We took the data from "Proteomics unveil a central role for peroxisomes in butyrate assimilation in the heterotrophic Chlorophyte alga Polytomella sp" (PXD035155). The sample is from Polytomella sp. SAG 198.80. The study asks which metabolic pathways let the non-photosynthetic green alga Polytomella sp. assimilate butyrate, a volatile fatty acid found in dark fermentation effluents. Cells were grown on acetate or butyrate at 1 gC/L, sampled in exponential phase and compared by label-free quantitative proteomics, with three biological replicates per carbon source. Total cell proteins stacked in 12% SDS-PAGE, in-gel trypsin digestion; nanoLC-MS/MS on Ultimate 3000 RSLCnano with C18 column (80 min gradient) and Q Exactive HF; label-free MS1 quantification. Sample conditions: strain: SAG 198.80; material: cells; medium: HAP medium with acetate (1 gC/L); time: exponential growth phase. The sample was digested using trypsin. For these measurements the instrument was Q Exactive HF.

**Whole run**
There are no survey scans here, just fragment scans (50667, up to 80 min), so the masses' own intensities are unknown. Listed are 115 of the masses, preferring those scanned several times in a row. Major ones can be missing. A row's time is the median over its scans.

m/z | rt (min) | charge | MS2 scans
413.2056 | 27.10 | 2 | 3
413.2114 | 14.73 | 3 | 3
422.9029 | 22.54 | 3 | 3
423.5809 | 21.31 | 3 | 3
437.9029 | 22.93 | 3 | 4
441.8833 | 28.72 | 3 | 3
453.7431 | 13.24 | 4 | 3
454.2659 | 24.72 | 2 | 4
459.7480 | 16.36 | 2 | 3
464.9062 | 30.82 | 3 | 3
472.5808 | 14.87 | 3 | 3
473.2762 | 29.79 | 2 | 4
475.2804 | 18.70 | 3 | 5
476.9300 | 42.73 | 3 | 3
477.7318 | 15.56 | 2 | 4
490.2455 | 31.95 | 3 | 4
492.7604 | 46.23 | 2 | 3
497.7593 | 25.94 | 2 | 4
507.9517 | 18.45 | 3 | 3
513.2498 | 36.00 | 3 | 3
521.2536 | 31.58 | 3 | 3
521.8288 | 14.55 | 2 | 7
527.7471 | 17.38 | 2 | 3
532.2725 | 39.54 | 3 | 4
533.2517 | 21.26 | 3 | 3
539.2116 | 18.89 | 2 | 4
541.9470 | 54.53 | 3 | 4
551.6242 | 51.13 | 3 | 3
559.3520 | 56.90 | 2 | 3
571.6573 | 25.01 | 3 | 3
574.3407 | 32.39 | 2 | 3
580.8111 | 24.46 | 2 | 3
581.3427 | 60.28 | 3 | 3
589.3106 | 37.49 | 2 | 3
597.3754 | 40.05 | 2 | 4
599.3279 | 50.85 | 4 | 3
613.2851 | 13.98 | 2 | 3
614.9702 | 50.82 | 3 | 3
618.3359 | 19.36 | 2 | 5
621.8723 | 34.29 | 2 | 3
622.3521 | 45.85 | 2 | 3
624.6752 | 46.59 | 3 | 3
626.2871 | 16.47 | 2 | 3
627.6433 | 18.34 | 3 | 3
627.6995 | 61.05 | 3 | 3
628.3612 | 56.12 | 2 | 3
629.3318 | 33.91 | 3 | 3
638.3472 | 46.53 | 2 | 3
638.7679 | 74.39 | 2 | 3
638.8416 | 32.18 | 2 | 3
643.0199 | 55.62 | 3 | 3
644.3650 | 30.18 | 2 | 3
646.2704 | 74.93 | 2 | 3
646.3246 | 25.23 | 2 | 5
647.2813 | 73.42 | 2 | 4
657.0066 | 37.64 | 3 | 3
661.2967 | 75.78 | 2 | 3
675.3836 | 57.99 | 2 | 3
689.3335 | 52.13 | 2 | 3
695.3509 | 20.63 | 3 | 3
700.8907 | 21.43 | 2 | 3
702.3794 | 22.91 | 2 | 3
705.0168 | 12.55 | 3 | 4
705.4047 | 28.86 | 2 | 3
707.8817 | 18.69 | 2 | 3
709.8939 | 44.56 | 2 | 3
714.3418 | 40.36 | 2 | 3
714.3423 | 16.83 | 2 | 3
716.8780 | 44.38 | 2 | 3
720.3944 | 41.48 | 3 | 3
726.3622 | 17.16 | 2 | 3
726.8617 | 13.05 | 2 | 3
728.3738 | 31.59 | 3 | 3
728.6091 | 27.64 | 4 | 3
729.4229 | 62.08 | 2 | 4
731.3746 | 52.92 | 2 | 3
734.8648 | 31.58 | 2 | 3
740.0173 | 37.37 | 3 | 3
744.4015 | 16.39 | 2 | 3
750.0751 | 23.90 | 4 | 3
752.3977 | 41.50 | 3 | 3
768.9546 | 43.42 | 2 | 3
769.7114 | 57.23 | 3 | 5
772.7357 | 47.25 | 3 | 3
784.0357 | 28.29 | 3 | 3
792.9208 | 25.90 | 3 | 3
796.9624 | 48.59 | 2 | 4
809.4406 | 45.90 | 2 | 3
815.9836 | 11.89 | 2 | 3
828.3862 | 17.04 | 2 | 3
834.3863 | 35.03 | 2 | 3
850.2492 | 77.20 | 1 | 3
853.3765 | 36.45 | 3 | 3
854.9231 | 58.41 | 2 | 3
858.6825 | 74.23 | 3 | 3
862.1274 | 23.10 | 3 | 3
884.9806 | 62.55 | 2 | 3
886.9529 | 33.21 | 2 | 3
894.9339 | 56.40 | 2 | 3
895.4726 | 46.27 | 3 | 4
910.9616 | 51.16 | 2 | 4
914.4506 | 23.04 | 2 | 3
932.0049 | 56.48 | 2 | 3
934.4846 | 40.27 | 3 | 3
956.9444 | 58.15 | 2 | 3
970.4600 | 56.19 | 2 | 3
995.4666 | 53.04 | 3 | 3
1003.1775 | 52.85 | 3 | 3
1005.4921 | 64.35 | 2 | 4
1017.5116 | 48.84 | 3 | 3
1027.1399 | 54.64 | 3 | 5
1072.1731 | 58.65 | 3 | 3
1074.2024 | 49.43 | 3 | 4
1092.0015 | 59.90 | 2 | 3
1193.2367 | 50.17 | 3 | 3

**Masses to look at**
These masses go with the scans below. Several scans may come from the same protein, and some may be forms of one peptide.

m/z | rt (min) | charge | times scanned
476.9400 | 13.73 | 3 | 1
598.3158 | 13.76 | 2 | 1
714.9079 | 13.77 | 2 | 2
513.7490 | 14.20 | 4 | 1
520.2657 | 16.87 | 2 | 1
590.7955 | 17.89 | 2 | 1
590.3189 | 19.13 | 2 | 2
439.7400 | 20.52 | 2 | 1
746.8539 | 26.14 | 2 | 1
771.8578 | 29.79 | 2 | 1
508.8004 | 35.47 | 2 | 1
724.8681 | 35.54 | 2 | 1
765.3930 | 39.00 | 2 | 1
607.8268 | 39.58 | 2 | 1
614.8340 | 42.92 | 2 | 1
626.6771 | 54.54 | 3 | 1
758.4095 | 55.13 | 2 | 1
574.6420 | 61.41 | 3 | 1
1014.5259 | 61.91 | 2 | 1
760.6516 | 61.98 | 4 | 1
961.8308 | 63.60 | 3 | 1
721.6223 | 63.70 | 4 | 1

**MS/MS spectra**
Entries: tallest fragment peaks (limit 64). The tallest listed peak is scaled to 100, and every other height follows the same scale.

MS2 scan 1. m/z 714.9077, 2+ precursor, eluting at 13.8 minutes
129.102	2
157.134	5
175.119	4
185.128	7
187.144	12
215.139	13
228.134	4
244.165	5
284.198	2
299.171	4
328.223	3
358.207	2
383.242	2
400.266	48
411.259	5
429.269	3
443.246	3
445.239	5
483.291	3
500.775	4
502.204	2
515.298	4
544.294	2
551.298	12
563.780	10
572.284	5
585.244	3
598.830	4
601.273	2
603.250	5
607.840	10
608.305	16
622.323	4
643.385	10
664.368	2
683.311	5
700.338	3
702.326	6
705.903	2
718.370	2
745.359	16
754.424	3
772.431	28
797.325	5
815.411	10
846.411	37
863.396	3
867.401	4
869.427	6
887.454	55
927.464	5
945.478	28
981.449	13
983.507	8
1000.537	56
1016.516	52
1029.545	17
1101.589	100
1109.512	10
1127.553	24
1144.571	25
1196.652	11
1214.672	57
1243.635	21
Peak identities: y(9) (1101.589); y(10) (1214.672); y(8) (1000.537); y(7) (887.454); y(3) (400.266); y(6) (772.431); b(9) (1029.545); b(2) (215.139); a(2) (187.144); y(9)^2 (551.298); y(10)-H2O (1196.652); y(10)^2 (607.840); y(5) (643.385); y(8)-NH3 (983.507); b(4)-H2O (411.259); y(4) (515.298); y(10)-H2O^2 (598.830); y(1) (175.119); y(8)^2 (500.775); b(3) (328.223); b(4) (429.269); y(6)-H2O (754.424); internal LTLD (443.246); prec-H2O^2 (705.903); y(3)-NH3 (383.242)
Top hit: TLLTLDEKDPKR
Confidence: 0.99
From: 40S ribosomal protein S9 (PPAR00522_LOCUS22272, A0A7S0YU52, Polytomella parva)

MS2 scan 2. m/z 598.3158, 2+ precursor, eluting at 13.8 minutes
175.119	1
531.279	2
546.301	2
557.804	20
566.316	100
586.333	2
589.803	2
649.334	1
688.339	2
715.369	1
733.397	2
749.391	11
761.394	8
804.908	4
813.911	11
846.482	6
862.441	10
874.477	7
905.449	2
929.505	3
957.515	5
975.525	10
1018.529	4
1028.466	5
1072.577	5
Peak identities: prec-CH4SO^2 (566.316); y(9)-CH4SO (975.525); y(8)-CH4SO (862.441); b(7) (761.394); b(8) (874.477); a(8) (846.482); b(9)-CH4SO (957.515); prec-NH3^2 (589.803); y(6)-CH4SO (586.333); a(7) (733.397); b(4) (546.301); y(1) (175.119); y(7)-CH4SO (715.369)
Top hit: RIFEGSALM[+15.9949]R
Confidence: 0.90
From: 40S ribosomal protein S9 (PPAR00522_LOCUS22272, A0A7S0YU52, Polytomella parva)

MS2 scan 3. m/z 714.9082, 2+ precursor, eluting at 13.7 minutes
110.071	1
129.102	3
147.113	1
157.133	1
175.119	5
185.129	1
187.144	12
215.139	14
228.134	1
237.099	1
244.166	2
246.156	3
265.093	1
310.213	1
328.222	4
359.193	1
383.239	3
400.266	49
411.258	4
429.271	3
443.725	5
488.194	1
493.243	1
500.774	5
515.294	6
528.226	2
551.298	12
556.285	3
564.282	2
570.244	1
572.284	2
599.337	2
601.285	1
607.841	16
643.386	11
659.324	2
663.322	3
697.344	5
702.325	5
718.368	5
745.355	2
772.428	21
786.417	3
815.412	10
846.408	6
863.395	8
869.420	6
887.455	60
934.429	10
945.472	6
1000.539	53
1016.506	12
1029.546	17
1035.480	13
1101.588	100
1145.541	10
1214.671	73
The same precursor as scan 1 and at about the same time. Recurring here: scan 1's y(6), y(7), y(8), y(8)^2, y(9), y(9)^2, y(10) and y(10)^2.
Peak identities: y(9) (1101.588); y(10) (1214.671); y(7) (887.455); y(8) (1000.539); y(3) (400.266); y(6) (772.428); b(9) (1029.546); y(10)^2 (607.841); b(2) (215.139); a(2) (187.144); y(9)^2 (551.298); y(5) (643.386); y(4) (515.294); y(1) (175.119); y(8)^2 (500.774); b(3) (328.222); b(4)-H2O (411.258); b(4) (429.271); b(7) (786.417); y(3)-NH3 (383.239); b(3)-H2O (310.213)
Top hit: TLLTLDEKDPKR
Confidence: 0.99
From: 40S ribosomal protein S9 (PPAR00522_LOCUS22272, A0A7S0YU52, Polytomella parva)

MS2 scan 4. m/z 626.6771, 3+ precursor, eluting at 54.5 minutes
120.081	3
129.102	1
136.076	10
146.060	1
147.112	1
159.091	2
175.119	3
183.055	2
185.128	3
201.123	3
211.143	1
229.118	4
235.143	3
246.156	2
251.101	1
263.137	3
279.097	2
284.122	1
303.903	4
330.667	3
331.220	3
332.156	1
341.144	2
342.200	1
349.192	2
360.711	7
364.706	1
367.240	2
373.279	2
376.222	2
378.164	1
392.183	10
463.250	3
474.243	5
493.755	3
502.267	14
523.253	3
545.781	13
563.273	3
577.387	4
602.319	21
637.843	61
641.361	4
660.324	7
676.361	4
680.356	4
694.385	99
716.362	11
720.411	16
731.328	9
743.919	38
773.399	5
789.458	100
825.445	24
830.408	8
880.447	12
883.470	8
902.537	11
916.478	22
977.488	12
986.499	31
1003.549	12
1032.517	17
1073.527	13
Peak identities: y(12)^2 (694.385); y(11)^2 (637.843); y(13)^2 (743.919); y(8)-NH3 (986.499); y(14)^2 (825.445); y(10)^2 (602.319); y(5) (720.411); y(8)^2 (502.267); y(9)^2 (545.781); y(9)-NH3 (1073.527); y(8) (1003.549); b(3) (392.183); immonium Y (136.076); y(5)^2 (360.711); b(2) (229.118); y(1) (175.119); y(2) (331.220); a(2) (201.123); internal YV-CO (235.143); y(8)-NH3^2 (493.755); internal YV (263.137); immonium F (120.081); internal LA (185.128); internal DY (279.097); internal YVL (376.222); internal DYV (378.164); internal PAD (284.122); internal DY-CO (251.101)
Top hit: LDYVLALSPADFLERR
Confidence: 0.99
From: 40S ribosomal protein S9 (PPAR00522_LOCUS22272, A0A7S0YU52, Polytomella parva)

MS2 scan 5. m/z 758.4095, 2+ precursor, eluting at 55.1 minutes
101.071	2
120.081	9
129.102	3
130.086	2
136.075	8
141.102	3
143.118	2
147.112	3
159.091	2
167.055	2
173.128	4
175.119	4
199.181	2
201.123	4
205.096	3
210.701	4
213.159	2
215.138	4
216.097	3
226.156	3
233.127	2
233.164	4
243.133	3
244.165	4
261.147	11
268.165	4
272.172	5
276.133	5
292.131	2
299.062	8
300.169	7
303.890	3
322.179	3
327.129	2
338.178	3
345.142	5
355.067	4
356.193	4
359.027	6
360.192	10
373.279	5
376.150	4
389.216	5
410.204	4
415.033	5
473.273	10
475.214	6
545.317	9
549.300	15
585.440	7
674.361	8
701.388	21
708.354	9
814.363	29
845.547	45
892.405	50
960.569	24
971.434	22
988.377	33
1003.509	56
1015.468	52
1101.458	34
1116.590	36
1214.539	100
Peak identities: y(8) (1003.509); y(9) (1116.590); y(4) (545.317); y(5) (674.361); a(3) (244.165); b(2) (201.123); y(1) (175.119); a(2) (173.128); immonium Q (101.071); immonium W (159.091)
Top hit: SLAQIDTLEALWR
Confidence: 0.35
From: Upf1 domain-containing protein (PPAR00522_LOCUS6496, A0A7S0YDA7, Polytomella parva), if the peptide is right

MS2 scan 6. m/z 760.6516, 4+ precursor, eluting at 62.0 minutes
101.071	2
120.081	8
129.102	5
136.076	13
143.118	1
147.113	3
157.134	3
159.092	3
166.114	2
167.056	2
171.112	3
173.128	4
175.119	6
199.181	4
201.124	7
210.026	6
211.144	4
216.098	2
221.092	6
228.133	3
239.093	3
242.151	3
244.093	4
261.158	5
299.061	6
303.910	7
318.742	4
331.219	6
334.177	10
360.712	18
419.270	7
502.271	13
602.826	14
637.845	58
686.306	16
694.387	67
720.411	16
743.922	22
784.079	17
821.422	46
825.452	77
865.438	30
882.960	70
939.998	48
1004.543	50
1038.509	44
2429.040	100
Against scan 4, this peptide measures about 1161.57 Da heavier. Shared peaks include that scan's y(2), y(5), y(5)^2, y(8)^2, y(11)^2, y(12)^2, y(13)^2 and y(14)^2.
Peak identities: y(14)^2 (825.452); y(15)^2 (882.960); y(12)^2 (694.387); y(11)^2 (637.845); y(13)^2 (743.922); y(5)^2 (360.712); y(20)^3 (784.079); y(5) (720.411); immonium Y (136.076); y(8)^2 (502.271); b(3) (334.177); immonium F (120.081); internal LS (201.124); y(1) (175.119); y(2) (331.219); b(2) (221.092); internal FL (261.158); internal NE (244.093); internal LS-CO (173.128); internal GL (171.112); internal LN (228.133); internal NE-CO (216.098); y(2)^2 (166.114); immonium Q (101.071); internal GL-CO (143.118)
Top hit: YGLLNETQDKLDYVLALSPADFLERR
Confidence: 0.90
From: 40S ribosomal protein S9 (PPAR00522_LOCUS22272, A0A7S0YU52, Polytomella parva)

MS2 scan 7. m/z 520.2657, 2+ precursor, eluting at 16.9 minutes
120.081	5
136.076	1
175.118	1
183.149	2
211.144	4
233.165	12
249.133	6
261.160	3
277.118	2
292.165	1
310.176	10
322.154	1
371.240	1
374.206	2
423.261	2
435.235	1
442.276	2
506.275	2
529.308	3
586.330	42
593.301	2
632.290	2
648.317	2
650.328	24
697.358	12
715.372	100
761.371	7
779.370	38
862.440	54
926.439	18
Peak identities: y(7)-CH4SO (715.372); y(8)-CH4SO (862.440); y(6)-CH4SO (586.330); y(7) (779.370); y(6) (650.328); y(8) (926.439); a(2) (233.165); immonium F (120.081); b(2) (261.160); y(5)-CH4SO (529.308); y(4) (506.275); y(5) (593.301); y(4)-CH4SO (442.276); y(3) (435.235); y(1) (175.118); y(3)-CH4SO (371.240); y(2) (322.154)
Top hit: IFEGSALM[+15.9949]R
Confidence: 0.99
From: 40S ribosomal protein S9 (PPAR00522_LOCUS22272, A0A7S0YU52, Polytomella parva)

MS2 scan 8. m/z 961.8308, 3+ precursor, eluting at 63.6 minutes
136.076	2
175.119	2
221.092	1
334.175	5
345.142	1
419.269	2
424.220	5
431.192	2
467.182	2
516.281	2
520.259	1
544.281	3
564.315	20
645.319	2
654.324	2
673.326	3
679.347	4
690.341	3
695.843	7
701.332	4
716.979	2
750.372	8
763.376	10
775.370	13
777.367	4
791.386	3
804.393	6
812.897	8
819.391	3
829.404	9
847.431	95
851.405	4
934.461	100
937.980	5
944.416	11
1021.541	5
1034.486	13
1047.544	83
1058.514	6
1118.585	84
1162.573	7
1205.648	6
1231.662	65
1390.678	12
Compared with scan 6, this peptide measures about 156.11 Da lighter. Recurring here: scan 6's b(2), b(3) and y(1). Shifted by that mass, divided by the ion's charge: that scan's y(5) to 564.315 (y(4) here), y(8)^2 to 424.220 (y(7)^2 here).
Peak identities: y(8) (934.461); y(7) (847.431); y(10) (1118.585); y(9) (1047.544); y(11) (1231.662); y(4) (564.315); b(9) (1034.486); b(12) (1390.678); y(6) (750.372); b(12)^2 (695.843); b(10) (1162.573); b(3) (334.175); y(7)^2 (424.220); b(13)^2 (777.367); y(5) (679.347); b(6)-NH3 (673.326); b(5)-NH3 (544.281); b(7) (791.386); b(6) (690.341); immonium Y (136.076); y(1) (175.119); internal PADF (431.192); internal NET (345.142); b(2) (221.092)
Top hit: YGLLNETQDKLDYVLALSPADFLER
Confidence: 0.99
From: 40S ribosomal protein S9 (PPAR00522_LOCUS22272, A0A7S0YU52, Polytomella parva)

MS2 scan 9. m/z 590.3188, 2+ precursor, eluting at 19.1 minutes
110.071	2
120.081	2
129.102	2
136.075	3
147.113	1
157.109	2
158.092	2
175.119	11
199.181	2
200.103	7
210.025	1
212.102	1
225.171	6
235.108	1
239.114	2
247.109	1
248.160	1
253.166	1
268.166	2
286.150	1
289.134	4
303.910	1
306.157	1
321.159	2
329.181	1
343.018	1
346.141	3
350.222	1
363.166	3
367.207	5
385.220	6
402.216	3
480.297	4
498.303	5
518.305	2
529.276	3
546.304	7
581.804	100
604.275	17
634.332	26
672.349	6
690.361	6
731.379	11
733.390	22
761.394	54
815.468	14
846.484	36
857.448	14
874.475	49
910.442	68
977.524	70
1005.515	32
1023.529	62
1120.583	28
Relative to scan 2, this peptide measures about 15.99 Da lighter. Recurring here: scan 2's b(4), b(7), b(8) and y(1).
Peak identities: prec-NH3^2 (581.804); a(9) (977.524); y(8) (910.442); y(9) (1023.529); b(7) (761.394); b(8) (874.475); a(8) (846.484); b(9) (1005.515); y(6) (634.332); b(8)-NH3 (857.448); y(1) (175.119); b(4) (546.304); b(6)-H2O (672.349); b(6) (690.361); y(2)-NH3 (289.134); b(4)-NH3 (529.276); y(3)-NH3 (402.216); a(4) (518.305); y(1)-H2O (157.109); y(1)-NH3 (158.092); immonium F (120.081); y(2) (306.157); b(2)-NH3 (253.166); internal GSAL (329.181)
Top hit: RIFEGSALMR
Confidence: 0.99
From: 40S ribosomal protein S9 (PPAR00522_LOCUS22272, A0A7S0YU52, Polytomella parva)

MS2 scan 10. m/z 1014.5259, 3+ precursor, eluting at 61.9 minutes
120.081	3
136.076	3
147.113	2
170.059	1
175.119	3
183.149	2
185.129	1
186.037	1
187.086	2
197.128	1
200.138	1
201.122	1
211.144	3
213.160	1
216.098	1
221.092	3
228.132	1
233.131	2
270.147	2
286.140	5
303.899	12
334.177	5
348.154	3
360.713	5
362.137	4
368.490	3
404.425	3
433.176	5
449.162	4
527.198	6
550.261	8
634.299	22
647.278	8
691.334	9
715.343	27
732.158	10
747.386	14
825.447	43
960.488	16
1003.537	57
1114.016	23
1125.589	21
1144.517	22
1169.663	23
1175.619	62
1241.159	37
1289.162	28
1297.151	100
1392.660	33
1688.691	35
Peak identities: y(22)^2 (1297.151); y(20)^2 (1175.619); y(8) (1003.537); y(14)^2 (825.447); y(5)^2 (360.713); b(3) (334.177); y(1) (175.119); immonium Y (136.076); immonium F (120.081); b(2) (221.092); internal LA (185.129); internal VL (213.160); internal LS (201.122)
Top hit: YGLLNETQDKLDYVLALSPADFLERR selected as M+2
Confidence: 0.80
Alternatives: YGLLN[+0.9840]ETQDKLDYVLALSPADFLERR selected as M+1, 0.10
From: 40S ribosomal protein S9 (PPAR00522_LOCUS22272, A0A7S0YU52, Polytomella parva)

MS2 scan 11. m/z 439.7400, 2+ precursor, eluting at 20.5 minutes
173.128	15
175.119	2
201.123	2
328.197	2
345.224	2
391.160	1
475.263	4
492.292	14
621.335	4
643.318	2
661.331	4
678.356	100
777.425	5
Peak identities: y(6) (678.356); a(2) (173.128); y(4) (492.292); y(7) (777.425); y(6)-NH3 (661.331); y(5) (621.335); y(4)-NH3 (475.263); y(3)-NH3 (328.197); b(2) (201.123); y(3) (345.224); y(1) (175.119); internal GEFG (391.160)
Top hit: TVGEFGLR
Confidence: 0.99
From: 40S ribosomal protein S9 (PPAR00522_LOCUS22272, A0A7S0YU52, Polytomella parva)

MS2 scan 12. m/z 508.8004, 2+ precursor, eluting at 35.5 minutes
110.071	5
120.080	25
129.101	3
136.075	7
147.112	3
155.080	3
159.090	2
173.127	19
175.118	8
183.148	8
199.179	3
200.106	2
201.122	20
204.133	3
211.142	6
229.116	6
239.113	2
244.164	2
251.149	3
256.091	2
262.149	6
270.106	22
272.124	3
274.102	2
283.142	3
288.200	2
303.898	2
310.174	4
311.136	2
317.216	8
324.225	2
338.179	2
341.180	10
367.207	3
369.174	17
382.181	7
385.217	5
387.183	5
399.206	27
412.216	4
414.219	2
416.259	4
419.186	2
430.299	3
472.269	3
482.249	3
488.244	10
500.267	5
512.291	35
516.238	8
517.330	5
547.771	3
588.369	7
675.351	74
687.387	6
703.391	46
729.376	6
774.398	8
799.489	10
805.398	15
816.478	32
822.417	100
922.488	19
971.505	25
Peak identities: y(7) (703.391); y(8) (816.478); b(2) (201.122); a(2) (173.127); y(3) (317.216); y(6) (588.369); internal IDAS (387.183); b(5) (500.267); y(5) (517.330); y(2) (204.133); y(1)-H2O (129.101); y(4) (430.299); y(1) (147.112); internal DAS (274.102); internal DAS-H2O (256.091)
Top hit: SLIDASLLGK
Confidence: 0.99
From: Uncharacterized protein (PPAR00522_LOCUS19073, A0A7S0VI16, Polytomella parva)

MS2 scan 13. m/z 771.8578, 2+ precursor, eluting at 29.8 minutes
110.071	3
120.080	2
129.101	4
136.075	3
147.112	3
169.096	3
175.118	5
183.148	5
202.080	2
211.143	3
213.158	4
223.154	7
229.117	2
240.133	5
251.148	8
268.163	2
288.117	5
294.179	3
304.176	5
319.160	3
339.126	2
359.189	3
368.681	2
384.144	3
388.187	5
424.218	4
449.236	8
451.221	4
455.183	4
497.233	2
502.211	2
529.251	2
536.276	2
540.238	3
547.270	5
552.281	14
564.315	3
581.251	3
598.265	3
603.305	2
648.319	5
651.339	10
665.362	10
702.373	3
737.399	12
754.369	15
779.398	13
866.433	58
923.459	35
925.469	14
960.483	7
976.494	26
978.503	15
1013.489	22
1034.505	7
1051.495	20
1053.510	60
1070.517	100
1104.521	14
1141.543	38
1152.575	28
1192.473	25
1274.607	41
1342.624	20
Peak identities: y(9) (1070.517); y(7) (866.433); y(10) (1141.543); y(8) (1013.489); y(12) (1342.624); y(6) (779.398); y(5) (651.339); y(1) (175.118); b(3) (288.117); y(3) (451.221); b(5)-H2O (455.183); b(4)-H2O (384.144); y(4) (564.315); immonium F (120.080); internal SN (202.080)
Top hit: EASNAGFSQSLFER
Confidence: 0.99
From: Upf1 domain-containing protein (PPAR00522_LOCUS6496, A0A7S0YDA7, Polytomella parva)

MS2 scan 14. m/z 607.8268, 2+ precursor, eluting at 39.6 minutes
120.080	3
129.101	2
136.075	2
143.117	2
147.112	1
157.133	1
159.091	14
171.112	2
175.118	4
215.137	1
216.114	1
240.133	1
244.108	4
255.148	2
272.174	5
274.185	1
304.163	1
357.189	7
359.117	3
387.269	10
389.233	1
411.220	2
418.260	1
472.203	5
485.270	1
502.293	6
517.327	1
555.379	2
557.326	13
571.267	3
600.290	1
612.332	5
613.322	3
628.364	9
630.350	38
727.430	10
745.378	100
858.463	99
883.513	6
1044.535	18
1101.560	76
Peak identities: y(6) (745.378); y(7) (858.463); y(9) (1101.560); y(5) (630.350); y(8) (1044.535); immonium W (159.091); y(3) (387.269); b(3) (357.189); y(4) (502.293); internal IDQD (472.203); internal GW (244.108); y(1) (175.118); y(5)-NH3 (613.322); internal DQD (359.117); a(2) (143.117); b(2) (171.112); y(2) (274.185); y(4)-NH3 (485.270); internal GW-CO (216.114)
Top hit: LGWIDQDLVR
Confidence: 0.99
From: 3-dehydroquinate synthase, chloroplastic (PPAR00522_LOCUS8480, A0A7S0UXJ1, Polytomella parva)

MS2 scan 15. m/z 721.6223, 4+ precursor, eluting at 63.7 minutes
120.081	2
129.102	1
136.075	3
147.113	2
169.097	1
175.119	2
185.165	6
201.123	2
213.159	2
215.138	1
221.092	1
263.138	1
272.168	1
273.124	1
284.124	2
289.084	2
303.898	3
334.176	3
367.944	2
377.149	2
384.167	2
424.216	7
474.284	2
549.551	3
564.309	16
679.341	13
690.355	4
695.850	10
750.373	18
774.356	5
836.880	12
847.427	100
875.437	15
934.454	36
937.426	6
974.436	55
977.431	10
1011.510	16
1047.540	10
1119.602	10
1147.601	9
The same neutral mass as scan 8, in a different charge state and at about the same time. Recurring here: that scan's y(1), y(4), y(5), y(6), y(7), y(7)^2, y(8) and y(9).
Peak identities: y(7) (847.427); y(8) (934.454); y(6) (750.373); y(4) (564.309); y(5) (679.341); y(9) (1047.540); b(12)^2 (695.850); y(7)^2 (424.216); internal VL-CO (185.165); b(7)-NH3 (774.356); b(6) (690.355); immonium Y (136.075); b(3) (334.176); internal VL (213.159); internal PAD (284.124); immonium F (120.081); y(1) (175.119); internal LS (201.123); b(2) (221.092); internal PA (169.097); internal YV (263.138)
Top hit: YGLLNETQDKLDYVLALSPADFLER
Confidence: 0.90
From: 40S ribosomal protein S9 (PPAR00522_LOCUS22272, A0A7S0YU52, Polytomella parva)

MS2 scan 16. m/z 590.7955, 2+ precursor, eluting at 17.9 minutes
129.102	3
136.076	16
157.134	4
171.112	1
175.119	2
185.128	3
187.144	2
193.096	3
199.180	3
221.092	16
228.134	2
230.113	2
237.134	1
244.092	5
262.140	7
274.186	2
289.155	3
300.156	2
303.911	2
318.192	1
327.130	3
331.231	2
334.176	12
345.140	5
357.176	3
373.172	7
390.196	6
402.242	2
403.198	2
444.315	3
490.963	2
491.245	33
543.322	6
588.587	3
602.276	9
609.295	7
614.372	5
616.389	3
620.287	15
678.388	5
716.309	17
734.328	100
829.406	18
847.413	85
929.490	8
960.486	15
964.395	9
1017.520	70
Peak identities: y(6) (734.328); y(7) (847.413); y(9) (1017.520); y(4) (491.245); y(7)-H2O (829.406); b(2) (221.092); immonium Y (136.076); y(5) (620.287); b(3) (334.176); y(5)-H2O (602.276); y(3)-NH3 (373.172); y(2) (262.140); y(3) (390.196); internal NET (345.140); internal NE (244.092); a(2) (193.096); internal NET-H2O (327.130); internal LNE (357.176); y(1)-H2O (129.102); internal LN (228.134); internal TQ (230.113); internal GL (171.112)
Top hit: YGLLNETQDK
Confidence: 0.99
From: 40S ribosomal protein S9 (PPAR00522_LOCUS22272, A0A7S0YU52, Polytomella parva)

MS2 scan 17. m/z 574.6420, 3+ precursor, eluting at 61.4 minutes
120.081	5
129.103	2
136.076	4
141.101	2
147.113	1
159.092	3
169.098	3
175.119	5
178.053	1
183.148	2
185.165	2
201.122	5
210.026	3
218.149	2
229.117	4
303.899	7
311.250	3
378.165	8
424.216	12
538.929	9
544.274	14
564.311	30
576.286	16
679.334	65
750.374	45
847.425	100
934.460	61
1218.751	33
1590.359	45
Relative to scan 4, this peptide measures about 156.11 Da lighter. Shared peaks include scan 4's b(2) and y(1). Shifted by that mass, divided by the ion's charge: scan 4's y(5) to 564.311 (y(4) here), y(8) to 847.425 (y(7) here), y(8)^2 to 424.216 (y(7)^2 here).
Peak identities: y(7) (847.425); y(5) (679.334); y(8) (934.460); y(6) (750.374); y(4) (564.311); internal PADFL (544.274); y(7)^2 (424.216); internal DYV (378.165); immonium F (120.081); a(2) (201.122); y(1) (175.119); immonium Y (136.076); b(2) (229.117); internal PA (169.098); internal PA-CO (141.101)
Top hit: LDYVLALSPADFLER
Confidence: 0.99
From: 40S ribosomal protein S9 (PPAR00522_LOCUS22272, A0A7S0YU52, Polytomella parva)

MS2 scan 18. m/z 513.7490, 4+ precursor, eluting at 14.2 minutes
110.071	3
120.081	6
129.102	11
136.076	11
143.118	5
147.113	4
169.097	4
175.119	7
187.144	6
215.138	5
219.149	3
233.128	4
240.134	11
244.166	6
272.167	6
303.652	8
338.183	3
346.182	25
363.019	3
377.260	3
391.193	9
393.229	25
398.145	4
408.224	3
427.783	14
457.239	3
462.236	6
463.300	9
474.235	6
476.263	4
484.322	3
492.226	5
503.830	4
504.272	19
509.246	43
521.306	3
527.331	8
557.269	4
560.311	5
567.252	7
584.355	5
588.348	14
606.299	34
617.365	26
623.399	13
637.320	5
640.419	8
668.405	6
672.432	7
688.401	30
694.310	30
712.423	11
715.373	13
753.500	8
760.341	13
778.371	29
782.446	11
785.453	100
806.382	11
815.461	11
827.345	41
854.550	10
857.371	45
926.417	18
Peak identities: y(5) (509.246); y(6) (606.299); y(4) (346.182); immonium Y (136.076); y(6)^2 (303.652); y(1) (175.119); b(8)^2 (462.236); immonium F (120.081); immonium H (110.071)
Top hit: VDSQKHIDFSTTSPYGGGR
Confidence: 0.90
From: 40S ribosomal protein S9 (PPAR00522_LOCUS22272, A0A7S0YU52, Polytomella parva)

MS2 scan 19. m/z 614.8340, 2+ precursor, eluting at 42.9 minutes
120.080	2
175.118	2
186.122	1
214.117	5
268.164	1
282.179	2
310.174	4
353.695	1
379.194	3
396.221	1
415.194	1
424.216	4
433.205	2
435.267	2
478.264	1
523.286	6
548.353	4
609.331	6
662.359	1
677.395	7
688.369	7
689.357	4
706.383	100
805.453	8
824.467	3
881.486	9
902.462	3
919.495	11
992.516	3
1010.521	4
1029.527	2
Peak identities: y(6) (706.383); y(8) (919.495); y(7) (805.453); y(6)-H2O (688.369); b(5) (523.286); y(5) (609.331); internal VN (214.117); b(3) (310.174); b(7)-H2O (689.357); b(4) (424.216); y(8)-NH3 (902.462); internal PSFT (433.205); y(1) (175.118); a(3) (282.179); immonium F (120.080); internal VN-CO (186.122); a(4) (396.221); y(6)^2 (353.695)
Top hit: [-17.0265]-QVVNVPSFTVR
Confidence: 0.99
From: 40S ribosomal protein S9 (PPAR00522_LOCUS22272, A0A7S0YU52, Polytomella parva)

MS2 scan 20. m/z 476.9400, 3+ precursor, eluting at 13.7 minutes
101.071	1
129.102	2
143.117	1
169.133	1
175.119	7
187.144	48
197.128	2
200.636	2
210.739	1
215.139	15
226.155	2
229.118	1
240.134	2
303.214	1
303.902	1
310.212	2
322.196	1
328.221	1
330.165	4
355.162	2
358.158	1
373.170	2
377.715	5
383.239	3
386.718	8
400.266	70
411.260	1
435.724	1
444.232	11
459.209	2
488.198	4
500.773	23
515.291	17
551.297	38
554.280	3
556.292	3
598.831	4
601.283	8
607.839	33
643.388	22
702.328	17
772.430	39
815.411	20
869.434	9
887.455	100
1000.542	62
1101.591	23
The same neutral mass as scan 1, in a different charge state and at about the same time. Shared peaks include scan 1's y(5), y(6), y(7), y(8), y(8)^2, y(9), y(9)^2 and y(10)^2.
Peak identities: y(7) (887.455); y(3) (400.266); y(8) (1000.542); a(2) (187.144); y(6) (772.430); y(9)^2 (551.297); y(10)^2 (607.839); y(8)^2 (500.773); y(9) (1101.591); y(5) (643.388); y(4) (515.291); b(2) (215.139); y(7)^2 (444.232); y(6)^2 (386.718); y(1) (175.119); y(6)-H2O^2 (377.715); y(10)-H2O^2 (598.831); internal TLD (330.165); internal DEKD (488.198); y(3)-NH3 (383.239); b(3)-H2O (310.212); y(3)^2 (200.636); internal TLDE (459.209); b(2)-H2O (197.128); internal DEK (373.170); internal DEK-H2O (355.162); internal PK (226.155); y(2) (303.214); internal LDE (358.158); y(5)^2 (322.196); b(3) (328.221); b(4)-H2O (411.260); internal LD (229.118)
Top hit: TLLTLDEKDPKR
Confidence: 0.99
From: 40S ribosomal protein S9 (PPAR00522_LOCUS22272, A0A7S0YU52, Polytomella parva)

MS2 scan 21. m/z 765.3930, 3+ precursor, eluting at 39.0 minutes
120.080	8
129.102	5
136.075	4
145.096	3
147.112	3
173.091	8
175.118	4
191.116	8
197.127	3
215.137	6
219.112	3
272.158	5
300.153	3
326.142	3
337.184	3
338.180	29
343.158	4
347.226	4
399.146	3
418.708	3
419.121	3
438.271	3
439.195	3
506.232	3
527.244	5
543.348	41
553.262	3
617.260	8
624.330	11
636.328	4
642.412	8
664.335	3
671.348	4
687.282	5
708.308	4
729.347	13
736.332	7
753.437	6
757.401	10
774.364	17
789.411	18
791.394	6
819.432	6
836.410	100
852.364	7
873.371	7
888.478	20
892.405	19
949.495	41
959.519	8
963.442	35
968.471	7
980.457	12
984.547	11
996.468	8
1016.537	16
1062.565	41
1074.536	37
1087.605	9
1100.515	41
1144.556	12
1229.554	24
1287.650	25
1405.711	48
Peak identities: y(7) (836.410); y(12) (1405.711); y(8) (949.495); y(5) (624.330); a(2) (191.116); immonium F (120.080); internal PDGEK (527.244); y(1)-H2O (129.102); internal QVD (343.158); immonium Y (136.075); y(3) (438.271); y(7)^2 (418.708); y(1) (147.112); internal PDGE (399.146); b(2) (219.112)
Top hit: AFTDGGLQVDEVILPDGEKYK
Confidence: 0.90
From: 3-dehydroquinate synthase, chloroplastic (PPAR00522_LOCUS8480, A0A7S0UXJ1, Polytomella parva)

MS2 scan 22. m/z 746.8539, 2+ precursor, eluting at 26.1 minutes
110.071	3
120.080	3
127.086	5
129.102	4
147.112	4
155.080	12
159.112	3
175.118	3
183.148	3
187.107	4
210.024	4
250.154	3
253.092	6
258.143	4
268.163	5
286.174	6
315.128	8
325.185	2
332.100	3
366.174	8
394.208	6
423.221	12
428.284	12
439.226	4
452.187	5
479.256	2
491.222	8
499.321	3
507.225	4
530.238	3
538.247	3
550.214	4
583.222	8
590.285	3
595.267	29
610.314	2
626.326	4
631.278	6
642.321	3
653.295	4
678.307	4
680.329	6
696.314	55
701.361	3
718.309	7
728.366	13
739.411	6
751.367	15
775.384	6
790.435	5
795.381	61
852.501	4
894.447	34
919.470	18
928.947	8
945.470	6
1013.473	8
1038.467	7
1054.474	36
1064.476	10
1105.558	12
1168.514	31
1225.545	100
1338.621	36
Peak identities: y(11) (1225.545); y(7) (795.381); y(6) (696.314); y(9) (1054.474); y(12) (1338.621); y(8) (894.447); y(10) (1168.514); y(5) (595.267); y(3) (423.221); b(2) (155.080); a(2) (127.086); b(3) (268.163); y(6)-H2O (678.307); y(1)-H2O (129.102); y(1) (147.112); b(5) (439.226); y(2)-H2O (258.143); y(4) (538.247); internal GNC[+57.0215] (332.100); b(3)-H2O (250.154); immonium F (120.080); b(4) (325.185)
Top hit: GPLGNC[+57.0215]VVTGDFEK
Confidence: 0.99
From: 3-dehydroquinate synthase, chloroplastic (PPAR00522_LOCUS8480, A0A7S0UXJ1, Polytomella parva)

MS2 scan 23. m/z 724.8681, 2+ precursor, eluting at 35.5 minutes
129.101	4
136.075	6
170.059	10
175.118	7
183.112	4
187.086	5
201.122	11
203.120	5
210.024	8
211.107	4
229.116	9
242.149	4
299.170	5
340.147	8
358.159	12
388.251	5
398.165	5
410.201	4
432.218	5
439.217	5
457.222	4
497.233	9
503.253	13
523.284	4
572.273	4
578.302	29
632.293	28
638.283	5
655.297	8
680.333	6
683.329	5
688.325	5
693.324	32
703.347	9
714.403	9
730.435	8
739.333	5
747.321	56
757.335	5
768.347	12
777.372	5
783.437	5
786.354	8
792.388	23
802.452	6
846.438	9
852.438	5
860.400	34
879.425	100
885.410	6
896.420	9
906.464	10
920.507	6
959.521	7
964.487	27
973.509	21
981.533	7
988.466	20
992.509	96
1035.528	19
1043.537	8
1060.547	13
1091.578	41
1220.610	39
Peak identities: y(8) (879.425); y(9) (992.509); y(10) (1091.578); y(11) (1220.610); y(6) (693.324); y(5) (578.302); y(7) (792.388); b(3) (358.159); a(2) (201.122); b(2) (229.116); b(3)-H2O (340.147); y(1) (175.118); b(4)-H2O (439.217); b(2)-H2O (211.107); b(4) (457.222)
Top hit: EVEVLSVDAFQGR
Confidence: 0.99
From: Upf1 domain-containing protein (PPAR00522_LOCUS6496, A0A7S0YDA7, Polytomella parva)

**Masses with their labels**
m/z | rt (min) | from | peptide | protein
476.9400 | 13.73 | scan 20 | TLLTLDEKDPKR | 40S ribosomal protein S9 (A0A7S0YU52)
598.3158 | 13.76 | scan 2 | RIFEGSALM[+15.9949]R | 40S ribosomal protein S9 (A0A7S0YU52)
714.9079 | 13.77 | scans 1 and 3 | TLLTLDEKDPKR | 40S ribosomal protein S9 (A0A7S0YU52)
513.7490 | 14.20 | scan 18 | VDSQKHIDFSTTSPYGGGR | 40S ribosomal protein S9 (A0A7S0YU52)
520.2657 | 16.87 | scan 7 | IFEGSALM[+15.9949]R | 40S ribosomal protein S9 (A0A7S0YU52)
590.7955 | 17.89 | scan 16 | YGLLNETQDK | 40S ribosomal protein S9 (A0A7S0YU52)
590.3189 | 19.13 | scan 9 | RIFEGSALMR | 40S ribosomal protein S9 (A0A7S0YU52)
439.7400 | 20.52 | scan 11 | TVGEFGLR | 40S ribosomal protein S9 (A0A7S0YU52)
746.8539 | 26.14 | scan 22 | GPLGNC[+57.0215]VVTGDFEK | 3-dehydroquinate synthase, chloroplastic (A0A7S0UXJ1)
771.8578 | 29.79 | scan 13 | EASNAGFSQSLFER | Upf1 domain-containing protein (A0A7S0YDA7)
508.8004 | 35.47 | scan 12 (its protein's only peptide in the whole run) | SLIDASLLGK | Uncharacterized protein (A0A7S0VI16) (rests on one peptide)
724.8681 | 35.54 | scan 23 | EVEVLSVDAFQGR | Upf1 domain-containing protein (A0A7S0YDA7)
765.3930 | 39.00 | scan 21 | AFTDGGLQVDEVILPDGEKYK | 3-dehydroquinate synthase, chloroplastic (A0A7S0UXJ1)
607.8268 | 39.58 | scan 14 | LGWIDQDLVR | 3-dehydroquinate synthase, chloroplastic (A0A7S0UXJ1)
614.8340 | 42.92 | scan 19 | [-17.0265]-QVVNVPSFTVR | 40S ribosomal protein S9 (A0A7S0YU52)
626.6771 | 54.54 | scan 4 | LDYVLALSPADFLERR | 40S ribosomal protein S9 (A0A7S0YU52)
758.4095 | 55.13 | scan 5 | SLAQIDTLEALWR (only a guess) | Upf1 domain-containing protein (A0A7S0YDA7), if the peptide is right
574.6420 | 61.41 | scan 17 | LDYVLALSPADFLER | 40S ribosomal protein S9 (A0A7S0YU52)
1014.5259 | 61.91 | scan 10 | YGLLNETQDKLDYVLALSPADFLERR selected as M+2 (uncertain) | 40S ribosomal protein S9 (A0A7S0YU52)
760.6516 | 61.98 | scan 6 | YGLLNETQDKLDYVLALSPADFLERR | 40S ribosomal protein S9 (A0A7S0YU52)
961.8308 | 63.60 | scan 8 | YGLLNETQDKLDYVLALSPADFLER | 40S ribosomal protein S9 (A0A7S0YU52)
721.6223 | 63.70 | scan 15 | YGLLNETQDKLDYVLALSPADFLER | 40S ribosomal protein S9 (A0A7S0YU52)

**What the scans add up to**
- Scans 1, 2, 3, 4, 6, 7, 8, 9, 10, 11, 15, 16, 17, 18, 19 and 20: 11 peptides of 40S ribosomal protein S9 (PPAR00522_LOCUS22272, A0A7S0YU52, Polytomella parva). These scans cover residues 32-39, 60-80, 85-110 and 141-170 of its 189 residues.
- Scans 13 and 23: 2 peptides of Upf1 domain-containing protein (PPAR00522_LOCUS6496, A0A7S0YDA7, Polytomella parva). These scans cover residues 714-727 and 859-871 of its 1252 residues. Scan 5 may belong here too.
- Scans 14, 21 and 22: 3 peptides of 3-dehydroquinate synthase, chloroplastic (PPAR00522_LOCUS8480, A0A7S0UXJ1, Polytomella parva). These scans cover residues 110-130, 336-345 and 391-404 of its 416 residues.